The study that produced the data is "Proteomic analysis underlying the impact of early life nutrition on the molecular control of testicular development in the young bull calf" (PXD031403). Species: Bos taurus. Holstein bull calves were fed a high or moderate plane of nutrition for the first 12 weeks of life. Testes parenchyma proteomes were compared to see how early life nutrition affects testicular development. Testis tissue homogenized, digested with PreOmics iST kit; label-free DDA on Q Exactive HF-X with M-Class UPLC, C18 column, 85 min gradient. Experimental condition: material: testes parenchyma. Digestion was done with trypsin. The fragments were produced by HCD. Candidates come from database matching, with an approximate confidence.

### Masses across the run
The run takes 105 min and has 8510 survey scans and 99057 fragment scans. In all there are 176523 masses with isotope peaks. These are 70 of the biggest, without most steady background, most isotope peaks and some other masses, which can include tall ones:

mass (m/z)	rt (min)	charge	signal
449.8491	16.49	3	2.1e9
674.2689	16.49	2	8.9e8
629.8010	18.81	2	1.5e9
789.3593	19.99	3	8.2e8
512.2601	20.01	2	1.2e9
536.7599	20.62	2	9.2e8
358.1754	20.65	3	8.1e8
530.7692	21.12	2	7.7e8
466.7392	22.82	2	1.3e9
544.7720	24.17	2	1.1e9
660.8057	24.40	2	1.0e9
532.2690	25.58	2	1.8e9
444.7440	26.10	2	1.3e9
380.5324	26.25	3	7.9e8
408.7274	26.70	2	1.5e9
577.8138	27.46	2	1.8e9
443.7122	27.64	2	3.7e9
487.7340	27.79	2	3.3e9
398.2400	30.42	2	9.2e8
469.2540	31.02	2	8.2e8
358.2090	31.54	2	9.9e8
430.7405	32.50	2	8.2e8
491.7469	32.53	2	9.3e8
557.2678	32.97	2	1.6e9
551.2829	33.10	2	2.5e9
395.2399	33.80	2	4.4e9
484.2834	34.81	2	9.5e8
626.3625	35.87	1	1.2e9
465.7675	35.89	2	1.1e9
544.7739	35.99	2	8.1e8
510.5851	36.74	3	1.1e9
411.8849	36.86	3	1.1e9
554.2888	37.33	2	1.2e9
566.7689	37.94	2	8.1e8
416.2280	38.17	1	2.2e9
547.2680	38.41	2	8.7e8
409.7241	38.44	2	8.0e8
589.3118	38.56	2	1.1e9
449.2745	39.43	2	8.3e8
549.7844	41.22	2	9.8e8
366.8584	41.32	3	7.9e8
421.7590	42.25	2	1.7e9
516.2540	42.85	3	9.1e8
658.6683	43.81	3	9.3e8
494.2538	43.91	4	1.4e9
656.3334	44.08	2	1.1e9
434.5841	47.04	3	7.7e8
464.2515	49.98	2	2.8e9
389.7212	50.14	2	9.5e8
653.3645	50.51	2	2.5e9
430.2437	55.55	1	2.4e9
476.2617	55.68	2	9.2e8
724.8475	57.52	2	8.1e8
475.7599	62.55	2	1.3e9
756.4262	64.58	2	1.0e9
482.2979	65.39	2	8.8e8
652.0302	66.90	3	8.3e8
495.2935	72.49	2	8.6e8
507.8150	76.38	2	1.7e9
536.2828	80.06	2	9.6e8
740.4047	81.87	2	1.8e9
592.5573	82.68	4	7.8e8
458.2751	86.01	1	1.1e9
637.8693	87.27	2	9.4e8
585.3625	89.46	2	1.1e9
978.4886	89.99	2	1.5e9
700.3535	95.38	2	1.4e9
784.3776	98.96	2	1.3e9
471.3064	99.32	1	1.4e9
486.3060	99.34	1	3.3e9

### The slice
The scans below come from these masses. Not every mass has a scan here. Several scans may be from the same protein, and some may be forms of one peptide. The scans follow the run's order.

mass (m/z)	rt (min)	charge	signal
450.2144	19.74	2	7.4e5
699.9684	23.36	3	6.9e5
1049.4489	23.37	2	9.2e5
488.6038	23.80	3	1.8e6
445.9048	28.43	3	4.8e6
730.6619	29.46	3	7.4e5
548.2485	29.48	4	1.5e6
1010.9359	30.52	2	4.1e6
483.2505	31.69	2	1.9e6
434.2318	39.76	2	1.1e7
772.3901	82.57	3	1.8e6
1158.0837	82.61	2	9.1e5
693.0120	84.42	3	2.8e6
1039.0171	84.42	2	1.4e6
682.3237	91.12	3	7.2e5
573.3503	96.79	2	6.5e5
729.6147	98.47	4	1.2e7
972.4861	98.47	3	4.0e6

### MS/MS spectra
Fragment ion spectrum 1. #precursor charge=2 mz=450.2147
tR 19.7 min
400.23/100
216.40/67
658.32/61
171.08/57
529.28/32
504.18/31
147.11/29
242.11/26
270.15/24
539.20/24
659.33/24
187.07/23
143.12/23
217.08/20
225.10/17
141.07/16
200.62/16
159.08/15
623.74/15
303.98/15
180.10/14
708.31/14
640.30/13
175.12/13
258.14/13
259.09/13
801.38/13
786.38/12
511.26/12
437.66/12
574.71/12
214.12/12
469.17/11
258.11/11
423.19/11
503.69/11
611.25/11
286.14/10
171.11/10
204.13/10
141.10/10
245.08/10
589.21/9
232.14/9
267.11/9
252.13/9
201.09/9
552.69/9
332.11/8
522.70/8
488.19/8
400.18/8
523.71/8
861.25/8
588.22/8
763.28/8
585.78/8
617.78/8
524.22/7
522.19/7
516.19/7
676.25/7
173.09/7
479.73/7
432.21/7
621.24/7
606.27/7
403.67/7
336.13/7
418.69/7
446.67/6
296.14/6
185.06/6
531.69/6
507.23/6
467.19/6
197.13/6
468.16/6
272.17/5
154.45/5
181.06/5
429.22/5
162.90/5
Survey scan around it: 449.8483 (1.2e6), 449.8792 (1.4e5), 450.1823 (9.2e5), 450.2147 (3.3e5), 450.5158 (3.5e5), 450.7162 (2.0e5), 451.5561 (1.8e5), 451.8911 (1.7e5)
Candidates, best first: {"[Acetyl]-AGAEEPAGR": "99%"}
From: Putative E3 ubiquitin-protein ligase UBR7 (UBR7, A3KMX6)
Ions assigned: 171.08 (b2); 175.12 (y1); 200.62 (y4++); 214.12 (a3); 232.14 (y2); 242.11 (b3); 258.11 (int(GAE)); 400.23 (y4); 511.26 (y5-H2O); 529.28 (y5); 640.30 (y6-H2O); 658.32 (y6); 786.38 (y8)

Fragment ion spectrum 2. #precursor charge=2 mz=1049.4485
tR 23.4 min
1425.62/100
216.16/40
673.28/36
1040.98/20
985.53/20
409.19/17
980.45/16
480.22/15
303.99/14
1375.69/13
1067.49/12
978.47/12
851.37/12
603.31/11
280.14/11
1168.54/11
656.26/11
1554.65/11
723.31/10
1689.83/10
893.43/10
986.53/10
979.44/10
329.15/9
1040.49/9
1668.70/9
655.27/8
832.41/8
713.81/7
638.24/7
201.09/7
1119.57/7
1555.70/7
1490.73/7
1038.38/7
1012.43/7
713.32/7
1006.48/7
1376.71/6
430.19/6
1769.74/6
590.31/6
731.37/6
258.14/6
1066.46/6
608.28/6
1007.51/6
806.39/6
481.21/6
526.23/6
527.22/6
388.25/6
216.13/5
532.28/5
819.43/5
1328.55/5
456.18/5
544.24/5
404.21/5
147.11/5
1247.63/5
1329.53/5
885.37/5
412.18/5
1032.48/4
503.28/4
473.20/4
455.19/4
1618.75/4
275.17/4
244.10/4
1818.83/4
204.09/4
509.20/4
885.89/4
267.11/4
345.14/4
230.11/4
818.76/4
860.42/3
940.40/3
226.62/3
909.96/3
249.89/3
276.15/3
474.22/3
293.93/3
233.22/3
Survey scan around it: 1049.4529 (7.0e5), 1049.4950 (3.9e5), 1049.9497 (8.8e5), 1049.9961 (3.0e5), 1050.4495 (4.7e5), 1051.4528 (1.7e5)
Candidates, best first: {"AEQTNEPC[Carbamidomethyl]TSSSSESDLQK": "99%"}
From: Putative E3 ubiquitin-protein ligase UBR7 (UBR7, A3KMX6)
Ions assigned: 147.11 (y1); 201.09 (b2); 230.11 (int(QT)); 258.14 (y2-NH3); 275.17 (y2); 329.15 (b3); 388.25 (y3); 412.18 (b4-H2O); 430.19 (b4); 473.20 (int(EQTN)); 503.28 (y4); 526.23 (b5-H2O); 544.24 (b5); 590.31 (y5); 655.27 (b6-H2O); 656.26 (b6-NH3); 673.28 (b6); 713.32 (y13++); 806.39 (y7); 885.37 (y16++); 893.43 (y8); 940.40 (y17-H2O++); 980.45 (y9); 1067.49 (y10); 1168.54 (y11); 1328.55 (y12); 1425.62 (y13); 1554.65 (y14); 1668.70 (y15); 1769.74 (y16)

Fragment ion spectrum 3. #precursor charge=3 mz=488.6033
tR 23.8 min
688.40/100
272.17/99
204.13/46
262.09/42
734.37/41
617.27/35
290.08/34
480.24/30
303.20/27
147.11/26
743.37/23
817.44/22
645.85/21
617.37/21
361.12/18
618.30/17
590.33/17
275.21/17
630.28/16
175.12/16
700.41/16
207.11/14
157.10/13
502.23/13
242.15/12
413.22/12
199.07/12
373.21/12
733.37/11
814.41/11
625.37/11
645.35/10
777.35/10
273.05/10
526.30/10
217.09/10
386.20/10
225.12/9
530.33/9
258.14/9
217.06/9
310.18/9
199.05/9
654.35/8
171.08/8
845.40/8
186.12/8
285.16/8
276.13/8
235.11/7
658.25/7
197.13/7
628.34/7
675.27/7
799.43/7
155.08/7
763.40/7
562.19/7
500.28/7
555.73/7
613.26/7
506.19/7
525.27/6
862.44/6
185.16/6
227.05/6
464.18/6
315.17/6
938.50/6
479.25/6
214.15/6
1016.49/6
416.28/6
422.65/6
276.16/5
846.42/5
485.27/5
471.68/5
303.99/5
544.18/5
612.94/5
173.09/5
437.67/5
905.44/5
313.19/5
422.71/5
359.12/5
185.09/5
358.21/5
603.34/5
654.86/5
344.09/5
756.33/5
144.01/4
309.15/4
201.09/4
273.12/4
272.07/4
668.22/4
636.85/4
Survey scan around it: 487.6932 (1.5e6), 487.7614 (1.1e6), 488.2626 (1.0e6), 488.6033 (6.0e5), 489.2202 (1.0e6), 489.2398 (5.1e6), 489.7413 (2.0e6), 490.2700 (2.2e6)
Candidates, best first: {"GVQLQTHPNVDKK": "90%"}
From: Coatomer subunit delta (ARCN1, P53619)
Ions assigned: 147.11 (y1); 157.10 (b2); 275.21 (y2); 285.16 (b3); 373.21 (y3-NH3); 422.71 (b8-NH3++); 479.25 (b9-H2O++); 525.27 (y9-NH3++); 526.30 (b5); 590.33 (y10++); 603.34 (y5); 645.35 (y11-H2O++); 645.85 (y11-NH3++); 700.41 (y6); 938.50 (y8)

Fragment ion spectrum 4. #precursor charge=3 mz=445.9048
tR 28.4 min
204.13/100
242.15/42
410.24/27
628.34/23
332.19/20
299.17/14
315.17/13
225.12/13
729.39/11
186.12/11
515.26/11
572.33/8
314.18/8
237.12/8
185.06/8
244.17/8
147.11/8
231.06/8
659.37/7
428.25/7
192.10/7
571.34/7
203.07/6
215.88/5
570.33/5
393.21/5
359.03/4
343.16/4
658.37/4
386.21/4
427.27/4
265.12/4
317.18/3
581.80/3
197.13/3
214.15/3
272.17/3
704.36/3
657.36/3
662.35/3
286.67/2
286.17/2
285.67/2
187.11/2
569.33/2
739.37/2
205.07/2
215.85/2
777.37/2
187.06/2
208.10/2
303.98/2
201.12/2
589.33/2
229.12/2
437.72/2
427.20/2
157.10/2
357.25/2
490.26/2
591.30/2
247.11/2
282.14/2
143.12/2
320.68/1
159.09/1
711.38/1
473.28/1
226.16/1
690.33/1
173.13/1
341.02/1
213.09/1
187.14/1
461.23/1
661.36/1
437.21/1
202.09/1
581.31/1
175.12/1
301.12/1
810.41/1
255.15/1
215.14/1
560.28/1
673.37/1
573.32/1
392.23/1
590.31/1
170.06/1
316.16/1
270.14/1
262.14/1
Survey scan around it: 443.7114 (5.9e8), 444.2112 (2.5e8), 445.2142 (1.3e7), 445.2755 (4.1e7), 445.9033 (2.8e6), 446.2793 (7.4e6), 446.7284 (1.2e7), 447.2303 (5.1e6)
Relative to scan 3, this peptide measures about 128.10 Da lighter. Recurring here: scan 3's b2 and y1. Shifted by that mass: scan 3's y8 to 810.41 (y7 here).
Candidates, best first: {"GVQLQTHPNVDK": "80%", "something else": "20%"}
From: Coatomer subunit delta (ARCN1, P53619), if the peptide is right
Ions assigned: 147.11 (y1); 157.10 (b2); 262.14 (y2); 461.23 (y8-NH3++); 581.31 (y10-H2O++); 581.80 (y10-NH3++); 590.31 (y10++); 810.41 (y7)
Likely interfering peptide: YTIENPR, 2+, precursor 446.73. Ions: 175.12 (y1); 265.12 (b2); 272.17 (y2); 386.21 (y3); 515.26 (y4); 628.34 (y5); 729.39 (y6)

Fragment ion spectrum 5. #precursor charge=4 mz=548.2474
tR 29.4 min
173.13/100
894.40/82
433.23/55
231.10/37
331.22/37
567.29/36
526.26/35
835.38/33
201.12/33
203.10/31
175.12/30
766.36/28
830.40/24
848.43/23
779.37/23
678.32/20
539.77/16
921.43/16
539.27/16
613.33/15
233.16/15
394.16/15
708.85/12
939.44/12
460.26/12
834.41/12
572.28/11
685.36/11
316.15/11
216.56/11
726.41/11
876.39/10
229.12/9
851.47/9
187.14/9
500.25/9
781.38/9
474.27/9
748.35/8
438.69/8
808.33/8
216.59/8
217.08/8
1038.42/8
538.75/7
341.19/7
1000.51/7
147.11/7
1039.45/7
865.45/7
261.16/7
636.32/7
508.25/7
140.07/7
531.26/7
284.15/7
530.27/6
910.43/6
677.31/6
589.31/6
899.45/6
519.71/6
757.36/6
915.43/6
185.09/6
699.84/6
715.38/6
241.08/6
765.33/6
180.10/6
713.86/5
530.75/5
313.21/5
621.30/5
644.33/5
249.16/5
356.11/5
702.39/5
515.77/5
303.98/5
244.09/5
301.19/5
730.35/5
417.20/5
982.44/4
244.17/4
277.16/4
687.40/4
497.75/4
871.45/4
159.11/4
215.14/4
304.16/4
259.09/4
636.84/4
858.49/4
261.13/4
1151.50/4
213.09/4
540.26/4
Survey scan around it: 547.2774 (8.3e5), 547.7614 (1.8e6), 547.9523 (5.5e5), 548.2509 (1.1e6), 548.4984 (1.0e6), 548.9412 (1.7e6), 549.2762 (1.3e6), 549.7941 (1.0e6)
Candidates, best first: {"TENGAHQDNALEEDVPEHGK": "90%"}
From: Putative E3 ubiquitin-protein ligase UBR7 (UBR7, A3KMX6)
Ions assigned: 147.11 (y1); 203.10 (a2); 213.09 (b2-H2O); 231.10 (b2); 261.13 (y7+++); 284.15 (y5++); 341.19 (y3); 519.71 (b10++); 567.29 (y5); 781.38 (y7); 910.43 (y8); 1038.42 (b10); 1151.50 (b11)

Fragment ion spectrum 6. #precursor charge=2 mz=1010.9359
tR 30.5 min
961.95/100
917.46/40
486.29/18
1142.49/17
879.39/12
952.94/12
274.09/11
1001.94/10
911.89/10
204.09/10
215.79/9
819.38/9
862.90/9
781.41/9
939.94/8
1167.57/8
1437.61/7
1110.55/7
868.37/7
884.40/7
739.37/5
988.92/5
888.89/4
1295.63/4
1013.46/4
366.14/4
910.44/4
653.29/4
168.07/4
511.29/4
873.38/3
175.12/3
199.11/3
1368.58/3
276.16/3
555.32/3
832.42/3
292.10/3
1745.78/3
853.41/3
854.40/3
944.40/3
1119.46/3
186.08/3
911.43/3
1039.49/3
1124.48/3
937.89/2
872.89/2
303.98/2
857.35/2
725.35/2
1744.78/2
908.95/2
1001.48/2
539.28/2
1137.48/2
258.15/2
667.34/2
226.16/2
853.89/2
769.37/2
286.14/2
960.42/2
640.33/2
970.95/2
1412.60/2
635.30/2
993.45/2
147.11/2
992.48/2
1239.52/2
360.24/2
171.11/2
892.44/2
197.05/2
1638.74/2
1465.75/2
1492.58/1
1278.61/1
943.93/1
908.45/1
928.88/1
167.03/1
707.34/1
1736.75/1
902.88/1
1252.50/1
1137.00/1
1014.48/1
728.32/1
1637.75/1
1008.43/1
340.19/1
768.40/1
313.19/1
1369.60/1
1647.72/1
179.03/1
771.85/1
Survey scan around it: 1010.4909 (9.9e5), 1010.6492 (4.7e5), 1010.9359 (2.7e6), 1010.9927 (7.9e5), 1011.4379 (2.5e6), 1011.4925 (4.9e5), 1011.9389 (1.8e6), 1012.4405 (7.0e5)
Candidates, best first: no reliable match

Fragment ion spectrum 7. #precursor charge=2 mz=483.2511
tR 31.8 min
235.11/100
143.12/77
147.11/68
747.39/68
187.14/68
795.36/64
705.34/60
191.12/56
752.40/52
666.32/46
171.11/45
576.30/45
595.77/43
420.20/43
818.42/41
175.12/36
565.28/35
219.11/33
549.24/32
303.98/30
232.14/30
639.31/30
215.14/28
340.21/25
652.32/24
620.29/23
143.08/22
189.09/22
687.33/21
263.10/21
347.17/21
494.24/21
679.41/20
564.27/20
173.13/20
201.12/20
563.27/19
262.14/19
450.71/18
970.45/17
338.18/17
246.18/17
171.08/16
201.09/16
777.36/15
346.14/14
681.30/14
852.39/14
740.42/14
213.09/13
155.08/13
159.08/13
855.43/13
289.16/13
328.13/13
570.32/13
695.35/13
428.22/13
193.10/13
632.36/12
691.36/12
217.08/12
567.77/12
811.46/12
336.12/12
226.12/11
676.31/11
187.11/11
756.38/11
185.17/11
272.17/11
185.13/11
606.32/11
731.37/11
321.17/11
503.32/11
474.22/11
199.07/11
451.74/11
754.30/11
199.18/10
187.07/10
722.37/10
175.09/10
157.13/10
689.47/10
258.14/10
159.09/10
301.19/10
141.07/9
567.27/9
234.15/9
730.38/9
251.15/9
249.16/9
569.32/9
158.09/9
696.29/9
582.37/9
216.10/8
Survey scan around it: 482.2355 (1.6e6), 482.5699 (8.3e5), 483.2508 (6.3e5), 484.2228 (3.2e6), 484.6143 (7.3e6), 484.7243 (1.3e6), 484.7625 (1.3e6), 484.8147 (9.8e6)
Candidates, best first: {"FADEGTVVK": "99%"}
From: Putative E3 ubiquitin-protein ligase UBR7 (UBR7, A3KMX6)
Ions assigned: 147.11 (y1); 191.12 (a2); 215.14 (y4-NH3++); 219.11 (b2); 246.18 (y2); 503.32 (y5); 632.36 (y6); 747.39 (y7); 818.42 (y8)

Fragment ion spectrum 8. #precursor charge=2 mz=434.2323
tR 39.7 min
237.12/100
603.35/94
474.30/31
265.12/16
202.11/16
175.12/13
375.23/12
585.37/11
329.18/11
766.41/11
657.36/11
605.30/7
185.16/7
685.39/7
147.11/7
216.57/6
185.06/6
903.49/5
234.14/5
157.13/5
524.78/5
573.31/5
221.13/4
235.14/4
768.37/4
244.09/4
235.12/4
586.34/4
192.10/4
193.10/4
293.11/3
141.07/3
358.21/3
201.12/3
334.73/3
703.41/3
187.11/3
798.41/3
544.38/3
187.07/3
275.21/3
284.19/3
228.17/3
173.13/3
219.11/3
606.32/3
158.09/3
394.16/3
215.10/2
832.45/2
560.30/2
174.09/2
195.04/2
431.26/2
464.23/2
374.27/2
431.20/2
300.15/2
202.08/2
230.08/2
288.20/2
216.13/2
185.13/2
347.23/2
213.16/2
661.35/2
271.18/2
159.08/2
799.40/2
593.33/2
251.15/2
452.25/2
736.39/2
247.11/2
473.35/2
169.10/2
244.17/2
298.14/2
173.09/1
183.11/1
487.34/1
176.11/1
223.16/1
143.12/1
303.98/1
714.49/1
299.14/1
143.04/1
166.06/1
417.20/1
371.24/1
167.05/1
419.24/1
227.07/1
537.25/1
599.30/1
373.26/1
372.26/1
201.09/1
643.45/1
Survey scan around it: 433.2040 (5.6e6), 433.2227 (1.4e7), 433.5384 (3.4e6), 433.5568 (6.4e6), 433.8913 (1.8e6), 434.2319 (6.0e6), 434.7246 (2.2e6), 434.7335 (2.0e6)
Candidates, best first: {"TYEVSLR": "99%"}
From: DNA damage-binding protein 1 (DDB1, A1A4K3)
Ions assigned: 158.09 (y1-NH3); 169.10 (int(VS-H2O)); 173.13 (int(SL-CO)); 175.12 (y1); 183.11 (int(SL-H2O)); 187.11 (int(VS)); 201.12 (int(SL)); 237.12 (a2); 247.11 (b2-H2O); 265.12 (b2); 271.18 (y2-NH3); 288.20 (y2); 293.11 (int(YE)); 358.21 (y3-NH3); 375.23 (y3); 394.16 (b3); 474.30 (y4); 603.35 (y5); 766.41 (y6)
Likely interfering peptide: LADQYPHLHNAELSK, 4+, precursor 434.72. Ions: 147.11 (y1); 185.13 (b2); 234.14 (y2); 300.15 (b3); 347.23 (y3); 661.35 (y6); 798.41 (y7)

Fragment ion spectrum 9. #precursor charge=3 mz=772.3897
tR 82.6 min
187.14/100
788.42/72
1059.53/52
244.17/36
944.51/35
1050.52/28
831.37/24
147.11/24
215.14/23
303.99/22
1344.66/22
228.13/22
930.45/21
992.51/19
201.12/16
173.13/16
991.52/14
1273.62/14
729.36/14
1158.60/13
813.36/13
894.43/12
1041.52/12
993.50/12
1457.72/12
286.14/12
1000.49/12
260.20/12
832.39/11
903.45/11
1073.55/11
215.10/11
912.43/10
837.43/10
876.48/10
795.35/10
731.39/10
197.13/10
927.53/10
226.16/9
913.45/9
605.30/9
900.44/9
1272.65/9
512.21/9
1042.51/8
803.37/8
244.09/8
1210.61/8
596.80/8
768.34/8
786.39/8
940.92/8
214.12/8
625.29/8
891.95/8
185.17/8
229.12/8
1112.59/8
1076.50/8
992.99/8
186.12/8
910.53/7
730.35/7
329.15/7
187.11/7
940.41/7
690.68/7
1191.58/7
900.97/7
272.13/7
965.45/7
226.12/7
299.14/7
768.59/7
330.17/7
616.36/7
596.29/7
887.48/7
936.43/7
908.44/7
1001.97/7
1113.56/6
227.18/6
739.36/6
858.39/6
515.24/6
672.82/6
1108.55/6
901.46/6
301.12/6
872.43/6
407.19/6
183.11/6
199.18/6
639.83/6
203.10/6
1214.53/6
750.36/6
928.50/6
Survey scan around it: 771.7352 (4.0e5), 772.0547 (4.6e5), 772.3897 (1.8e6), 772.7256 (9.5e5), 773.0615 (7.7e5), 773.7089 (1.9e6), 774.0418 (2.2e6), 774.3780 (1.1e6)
Candidates, best first: {"VTTEDDGLVLNVDGVGDQEVIK": "99%"}
From: Putative E3 ubiquitin-protein ligase UBR7 (UBR7, A3KMX6)
Ions assigned: 147.11 (y1); 173.13 (a2); 183.11 (b2-H2O); 201.12 (b2); 214.12 (int(GVG)); 260.20 (y2); 272.13 (int(VDG)); 286.14 (int(DGL)); 301.12 (int(GDQ)); 329.15 (int(NVD)); 616.36 (y5); 731.39 (y6); 788.42 (y7); 813.36 (b8-H2O); 831.37 (b8); 887.48 (y8); 912.43 (b9-H2O); 930.45 (b9); 944.51 (y9); 1041.52 (y10-H2O); 1042.51 (y10-NH3); 1059.53 (y10); 1108.55 (y21++); 1158.60 (y11); 1272.65 (y12)

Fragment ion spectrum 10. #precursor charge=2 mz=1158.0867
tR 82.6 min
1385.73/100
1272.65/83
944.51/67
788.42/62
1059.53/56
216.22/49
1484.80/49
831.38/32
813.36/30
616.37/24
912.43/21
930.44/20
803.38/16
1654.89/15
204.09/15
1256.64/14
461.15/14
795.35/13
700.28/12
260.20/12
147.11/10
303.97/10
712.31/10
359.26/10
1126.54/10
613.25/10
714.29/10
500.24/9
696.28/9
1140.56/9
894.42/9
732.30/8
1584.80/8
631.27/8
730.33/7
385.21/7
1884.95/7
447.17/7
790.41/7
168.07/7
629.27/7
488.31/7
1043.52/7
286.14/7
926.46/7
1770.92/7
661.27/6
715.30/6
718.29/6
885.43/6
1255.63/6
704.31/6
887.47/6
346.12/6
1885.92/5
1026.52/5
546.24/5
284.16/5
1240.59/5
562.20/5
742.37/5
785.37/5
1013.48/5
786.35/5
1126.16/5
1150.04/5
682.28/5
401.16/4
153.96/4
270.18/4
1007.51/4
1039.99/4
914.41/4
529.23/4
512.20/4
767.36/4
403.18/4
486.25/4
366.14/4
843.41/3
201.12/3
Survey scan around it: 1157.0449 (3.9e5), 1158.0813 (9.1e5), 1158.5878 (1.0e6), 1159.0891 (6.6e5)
The same neutral mass as scan 9, in a different charge state and at about the same time. The peaks in common include scan 9's y1, y2, y5, y7, y8, y9, y10 and y12.
Candidates, best first: {"VTTEDDGLVLNVDGVGDQEVIK": "99%"}
From: Putative E3 ubiquitin-protein ligase UBR7 (UBR7, A3KMX6)
Ions assigned: 147.11 (y1); 201.12 (b2); 260.20 (y2); 270.18 (int(GLV)); 284.16 (b3-H2O); 286.14 (int(DGL)); 346.12 (int(TED)); 359.26 (y3); 385.21 (int(DGLV)); 401.16 (int(DDGL)); 447.17 (int(TTED)); 461.15 (int(TEDD)); 488.31 (y4); 546.24 (b5); 616.37 (y5); 661.27 (b6); 700.28 (b7-H2O); 718.29 (b7); 788.42 (y7); 803.38 (a8); 813.36 (b8-H2O); 831.38 (b8); 887.47 (y8); 912.43 (b9-H2O); 930.44 (b9); 944.51 (y9); 1007.51 (y19++); 1043.52 (b10); 1059.53 (y10); 1255.63 (y12-NH3); 1256.64 (b12); 1272.65 (y12); 1385.73 (y13); 1484.80 (y14); 1584.80 (b16); 1654.89 (y16); 1884.95 (y18)

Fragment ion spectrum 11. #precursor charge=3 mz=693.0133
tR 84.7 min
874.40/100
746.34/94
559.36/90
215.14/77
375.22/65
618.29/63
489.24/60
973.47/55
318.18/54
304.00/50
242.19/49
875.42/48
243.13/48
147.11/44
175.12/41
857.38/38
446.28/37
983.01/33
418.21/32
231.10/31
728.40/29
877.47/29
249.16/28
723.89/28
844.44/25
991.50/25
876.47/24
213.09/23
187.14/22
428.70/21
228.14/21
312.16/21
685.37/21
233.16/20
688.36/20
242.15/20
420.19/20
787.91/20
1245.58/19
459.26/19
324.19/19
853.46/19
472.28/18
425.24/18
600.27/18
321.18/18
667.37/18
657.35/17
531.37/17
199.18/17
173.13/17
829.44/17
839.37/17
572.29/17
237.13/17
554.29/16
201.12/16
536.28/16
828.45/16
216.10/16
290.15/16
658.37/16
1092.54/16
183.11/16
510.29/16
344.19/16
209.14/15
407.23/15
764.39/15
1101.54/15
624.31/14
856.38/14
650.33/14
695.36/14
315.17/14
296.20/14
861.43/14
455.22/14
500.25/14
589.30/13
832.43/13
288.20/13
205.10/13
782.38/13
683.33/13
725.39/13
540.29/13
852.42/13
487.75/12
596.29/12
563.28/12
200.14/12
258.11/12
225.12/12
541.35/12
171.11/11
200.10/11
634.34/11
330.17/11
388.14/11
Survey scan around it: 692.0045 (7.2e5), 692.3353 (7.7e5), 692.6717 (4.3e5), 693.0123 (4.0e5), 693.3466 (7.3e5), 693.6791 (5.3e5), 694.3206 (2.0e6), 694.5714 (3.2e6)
Candidates, best first: {"ELVTELFGSQVQQEAQDR": "99%"}
From: EKC/KEOPS complex subunit GON7 (GON7, P0C8B3)
Ions assigned: 175.12 (y1); 215.14 (a2); 225.12 (b2-H2O); 243.13 (b2); 290.15 (y2); 312.16 (int(VTE-H2O)); 315.17 (int(SQV)); 318.18 (int(LFG)); 324.19 (b3-H2O); 330.17 (int(VTE)); 418.21 (y3); 420.19 (int(FGSQ)); 425.24 (b4-H2O); 428.70 (y7-H2O++); 489.24 (y4); 554.29 (b5-H2O); 572.29 (b5); 600.27 (y5-H2O); 618.29 (y5); 667.37 (b6-H2O); 685.37 (b6); 746.34 (y6); 856.38 (y7-H2O); 857.38 (y7-NH3); 874.40 (y7); 973.47 (y8); 1101.54 (y9); 1245.58 (y11)

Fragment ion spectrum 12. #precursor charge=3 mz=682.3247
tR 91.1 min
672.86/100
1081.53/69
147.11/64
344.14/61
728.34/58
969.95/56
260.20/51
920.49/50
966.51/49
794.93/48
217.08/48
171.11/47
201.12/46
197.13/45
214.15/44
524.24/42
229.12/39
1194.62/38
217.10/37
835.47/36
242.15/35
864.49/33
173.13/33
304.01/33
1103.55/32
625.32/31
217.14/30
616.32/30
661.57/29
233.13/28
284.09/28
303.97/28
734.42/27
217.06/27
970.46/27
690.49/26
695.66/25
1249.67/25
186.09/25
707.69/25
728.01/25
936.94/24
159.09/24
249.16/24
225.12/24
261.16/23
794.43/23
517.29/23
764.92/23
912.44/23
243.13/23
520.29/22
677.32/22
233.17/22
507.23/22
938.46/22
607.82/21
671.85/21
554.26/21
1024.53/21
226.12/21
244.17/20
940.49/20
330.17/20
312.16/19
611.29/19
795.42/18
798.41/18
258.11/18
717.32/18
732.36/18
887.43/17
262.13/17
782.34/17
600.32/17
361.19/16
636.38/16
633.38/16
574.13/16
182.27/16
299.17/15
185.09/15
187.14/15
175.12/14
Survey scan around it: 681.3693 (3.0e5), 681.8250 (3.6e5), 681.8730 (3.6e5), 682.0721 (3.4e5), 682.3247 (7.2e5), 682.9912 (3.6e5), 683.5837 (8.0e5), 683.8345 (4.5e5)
Candidates, best first: unidentified

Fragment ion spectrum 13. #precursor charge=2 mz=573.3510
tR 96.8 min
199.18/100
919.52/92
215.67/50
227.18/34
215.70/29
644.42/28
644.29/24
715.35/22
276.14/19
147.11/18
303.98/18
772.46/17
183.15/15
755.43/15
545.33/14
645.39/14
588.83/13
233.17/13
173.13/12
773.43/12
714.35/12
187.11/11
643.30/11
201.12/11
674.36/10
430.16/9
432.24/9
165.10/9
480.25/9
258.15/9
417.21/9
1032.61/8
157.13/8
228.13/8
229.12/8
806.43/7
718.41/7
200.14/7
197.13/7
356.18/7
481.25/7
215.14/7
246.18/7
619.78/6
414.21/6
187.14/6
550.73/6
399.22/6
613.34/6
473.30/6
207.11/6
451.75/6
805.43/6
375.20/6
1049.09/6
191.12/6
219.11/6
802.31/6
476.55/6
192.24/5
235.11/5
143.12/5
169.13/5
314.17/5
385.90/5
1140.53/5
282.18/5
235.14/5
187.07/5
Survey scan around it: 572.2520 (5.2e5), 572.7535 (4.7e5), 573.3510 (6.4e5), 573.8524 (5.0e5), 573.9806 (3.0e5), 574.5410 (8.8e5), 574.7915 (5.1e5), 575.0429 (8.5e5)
Candidates, best first: {"LIFQVLDAVK": "99%"}
From: a variant or close relative of calcium/calmodulin-dependent protein kinase (CAMK1D, F1N063)
Ions assigned: 147.11 (y1); 199.18 (a2); 227.18 (b2); 246.18 (y2); 375.20 (int(FQV)); 399.22 (int(VLDA)); 432.24 (y4); 545.33 (y5); 755.43 (y7-NH3); 772.46 (y7); 919.52 (y8); 1032.61 (y9)

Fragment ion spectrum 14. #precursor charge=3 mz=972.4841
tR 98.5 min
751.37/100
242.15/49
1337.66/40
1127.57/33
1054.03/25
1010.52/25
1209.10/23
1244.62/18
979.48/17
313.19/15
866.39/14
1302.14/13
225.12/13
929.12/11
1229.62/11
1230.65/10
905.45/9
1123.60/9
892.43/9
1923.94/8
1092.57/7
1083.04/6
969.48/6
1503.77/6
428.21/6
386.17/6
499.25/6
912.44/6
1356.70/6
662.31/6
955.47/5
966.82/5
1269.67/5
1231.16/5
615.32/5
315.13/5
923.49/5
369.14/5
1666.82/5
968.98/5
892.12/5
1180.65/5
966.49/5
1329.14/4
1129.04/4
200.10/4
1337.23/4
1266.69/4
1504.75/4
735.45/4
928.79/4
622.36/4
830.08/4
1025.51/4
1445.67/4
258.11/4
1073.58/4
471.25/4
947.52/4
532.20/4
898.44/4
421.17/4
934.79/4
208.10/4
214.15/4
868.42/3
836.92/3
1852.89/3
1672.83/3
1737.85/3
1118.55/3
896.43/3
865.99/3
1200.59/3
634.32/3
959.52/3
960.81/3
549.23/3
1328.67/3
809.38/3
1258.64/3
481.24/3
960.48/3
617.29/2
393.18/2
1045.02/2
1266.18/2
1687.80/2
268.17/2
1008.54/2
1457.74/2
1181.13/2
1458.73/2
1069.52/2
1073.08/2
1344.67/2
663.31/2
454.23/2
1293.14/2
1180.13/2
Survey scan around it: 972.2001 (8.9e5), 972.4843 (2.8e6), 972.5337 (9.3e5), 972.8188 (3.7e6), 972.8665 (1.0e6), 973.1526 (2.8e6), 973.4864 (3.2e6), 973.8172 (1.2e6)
Candidates, best first: {"IQADAYFSPIHSQLDHLLDPSSFTGR": "99%"}
From: Adenylosuccinate lyase (ADSL, A3KN12)
Ions assigned: 200.10 (int(QA)); 214.15 (a2); 225.12 (b2-NH3); 242.15 (b2); 258.11 (int(ADA)); 313.19 (b3); 315.13 (int(QAD)); 386.17 (int(QADA)); 393.18 (int(SFTG)); 421.17 (int(ADAY)); 481.24 (b5-H2O); 499.25 (b5); 615.32 (y11++); 634.32 (a6); 662.31 (b6); 751.37 (y7); 809.38 (b7); 836.92 (y15++); 868.42 (a8); 896.43 (b8); 905.45 (y16++); 912.44 (b16++); 934.79 (y25+++); 966.49 (precursor-H2O+++); 966.82 (precursor-NH3+++); 968.98 (b17++); 969.48 (b17++ 13C); 979.48 (y9); 1010.52 (y18++); 1025.51 (b18++); 1045.02 (y19-H2O++); 1054.03 (y19++); 1083.04 (b19++); 1092.57 (y10); 1118.55 (y20-H2O++); 1127.57 (y20++); 1200.59 (y21-NH3++); 1209.10 (y21++); 1229.62 (y11); 1244.62 (y22++); 1293.14 (y23-H2O++); 1302.14 (y23++); 1329.14 (y24-NH3++); 1337.66 (y24++); 1344.67 (y12); 1457.74 (y13); 1672.83 (y15)

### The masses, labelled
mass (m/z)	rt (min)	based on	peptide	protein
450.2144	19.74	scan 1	[Acetyl]-AGAEEPAGR	UBR7
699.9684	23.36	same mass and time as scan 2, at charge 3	AEQTNEPC[Carbamidomethyl]TSSSSESDLQK	UBR7
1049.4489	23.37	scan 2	AEQTNEPC[Carbamidomethyl]TSSSSESDLQK	UBR7
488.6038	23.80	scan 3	GVQLQTHPNVDKK	ARCN1
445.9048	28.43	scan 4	GVQLQTHPNVDK (uncertain)	ARCN1, if the peptide is right
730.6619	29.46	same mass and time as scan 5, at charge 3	TENGAHQDNALEEDVPEHGK	UBR7
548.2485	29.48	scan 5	TENGAHQDNALEEDVPEHGK	UBR7
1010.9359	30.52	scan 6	unlabelled	-
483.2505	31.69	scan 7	FADEGTVVK	UBR7
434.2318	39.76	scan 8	TYEVSLR	DDB1
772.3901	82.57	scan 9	VTTEDDGLVLNVDGVGDQEVIK	UBR7
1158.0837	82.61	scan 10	VTTEDDGLVLNVDGVGDQEVIK	UBR7
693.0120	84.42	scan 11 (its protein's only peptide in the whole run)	ELVTELFGSQVQQEAQDR	GON7 (rests on one peptide)
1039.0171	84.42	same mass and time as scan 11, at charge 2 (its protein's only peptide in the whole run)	ELVTELFGSQVQQEAQDR	GON7 (rests on one peptide)
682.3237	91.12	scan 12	unlabelled	-
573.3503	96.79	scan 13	LIFQVLDAVK	a variant or close relative of CAMK1D
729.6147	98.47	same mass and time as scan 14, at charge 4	IQADAYFSPIHSQLDHLLDPSSFTGR	ADSL
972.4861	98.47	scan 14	IQADAYFSPIHSQLDHLLDPSSFTGR	ADSL

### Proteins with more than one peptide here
- Scans 1, 2, 5, 7, 9 and 10: 5 peptides of Putative E3 ubiquitin-protein ligase UBR7 (UBR7, A3KMX6). These scans cover residues 2-10, 204-245, 253-271 and 390-398 of its 425 residues.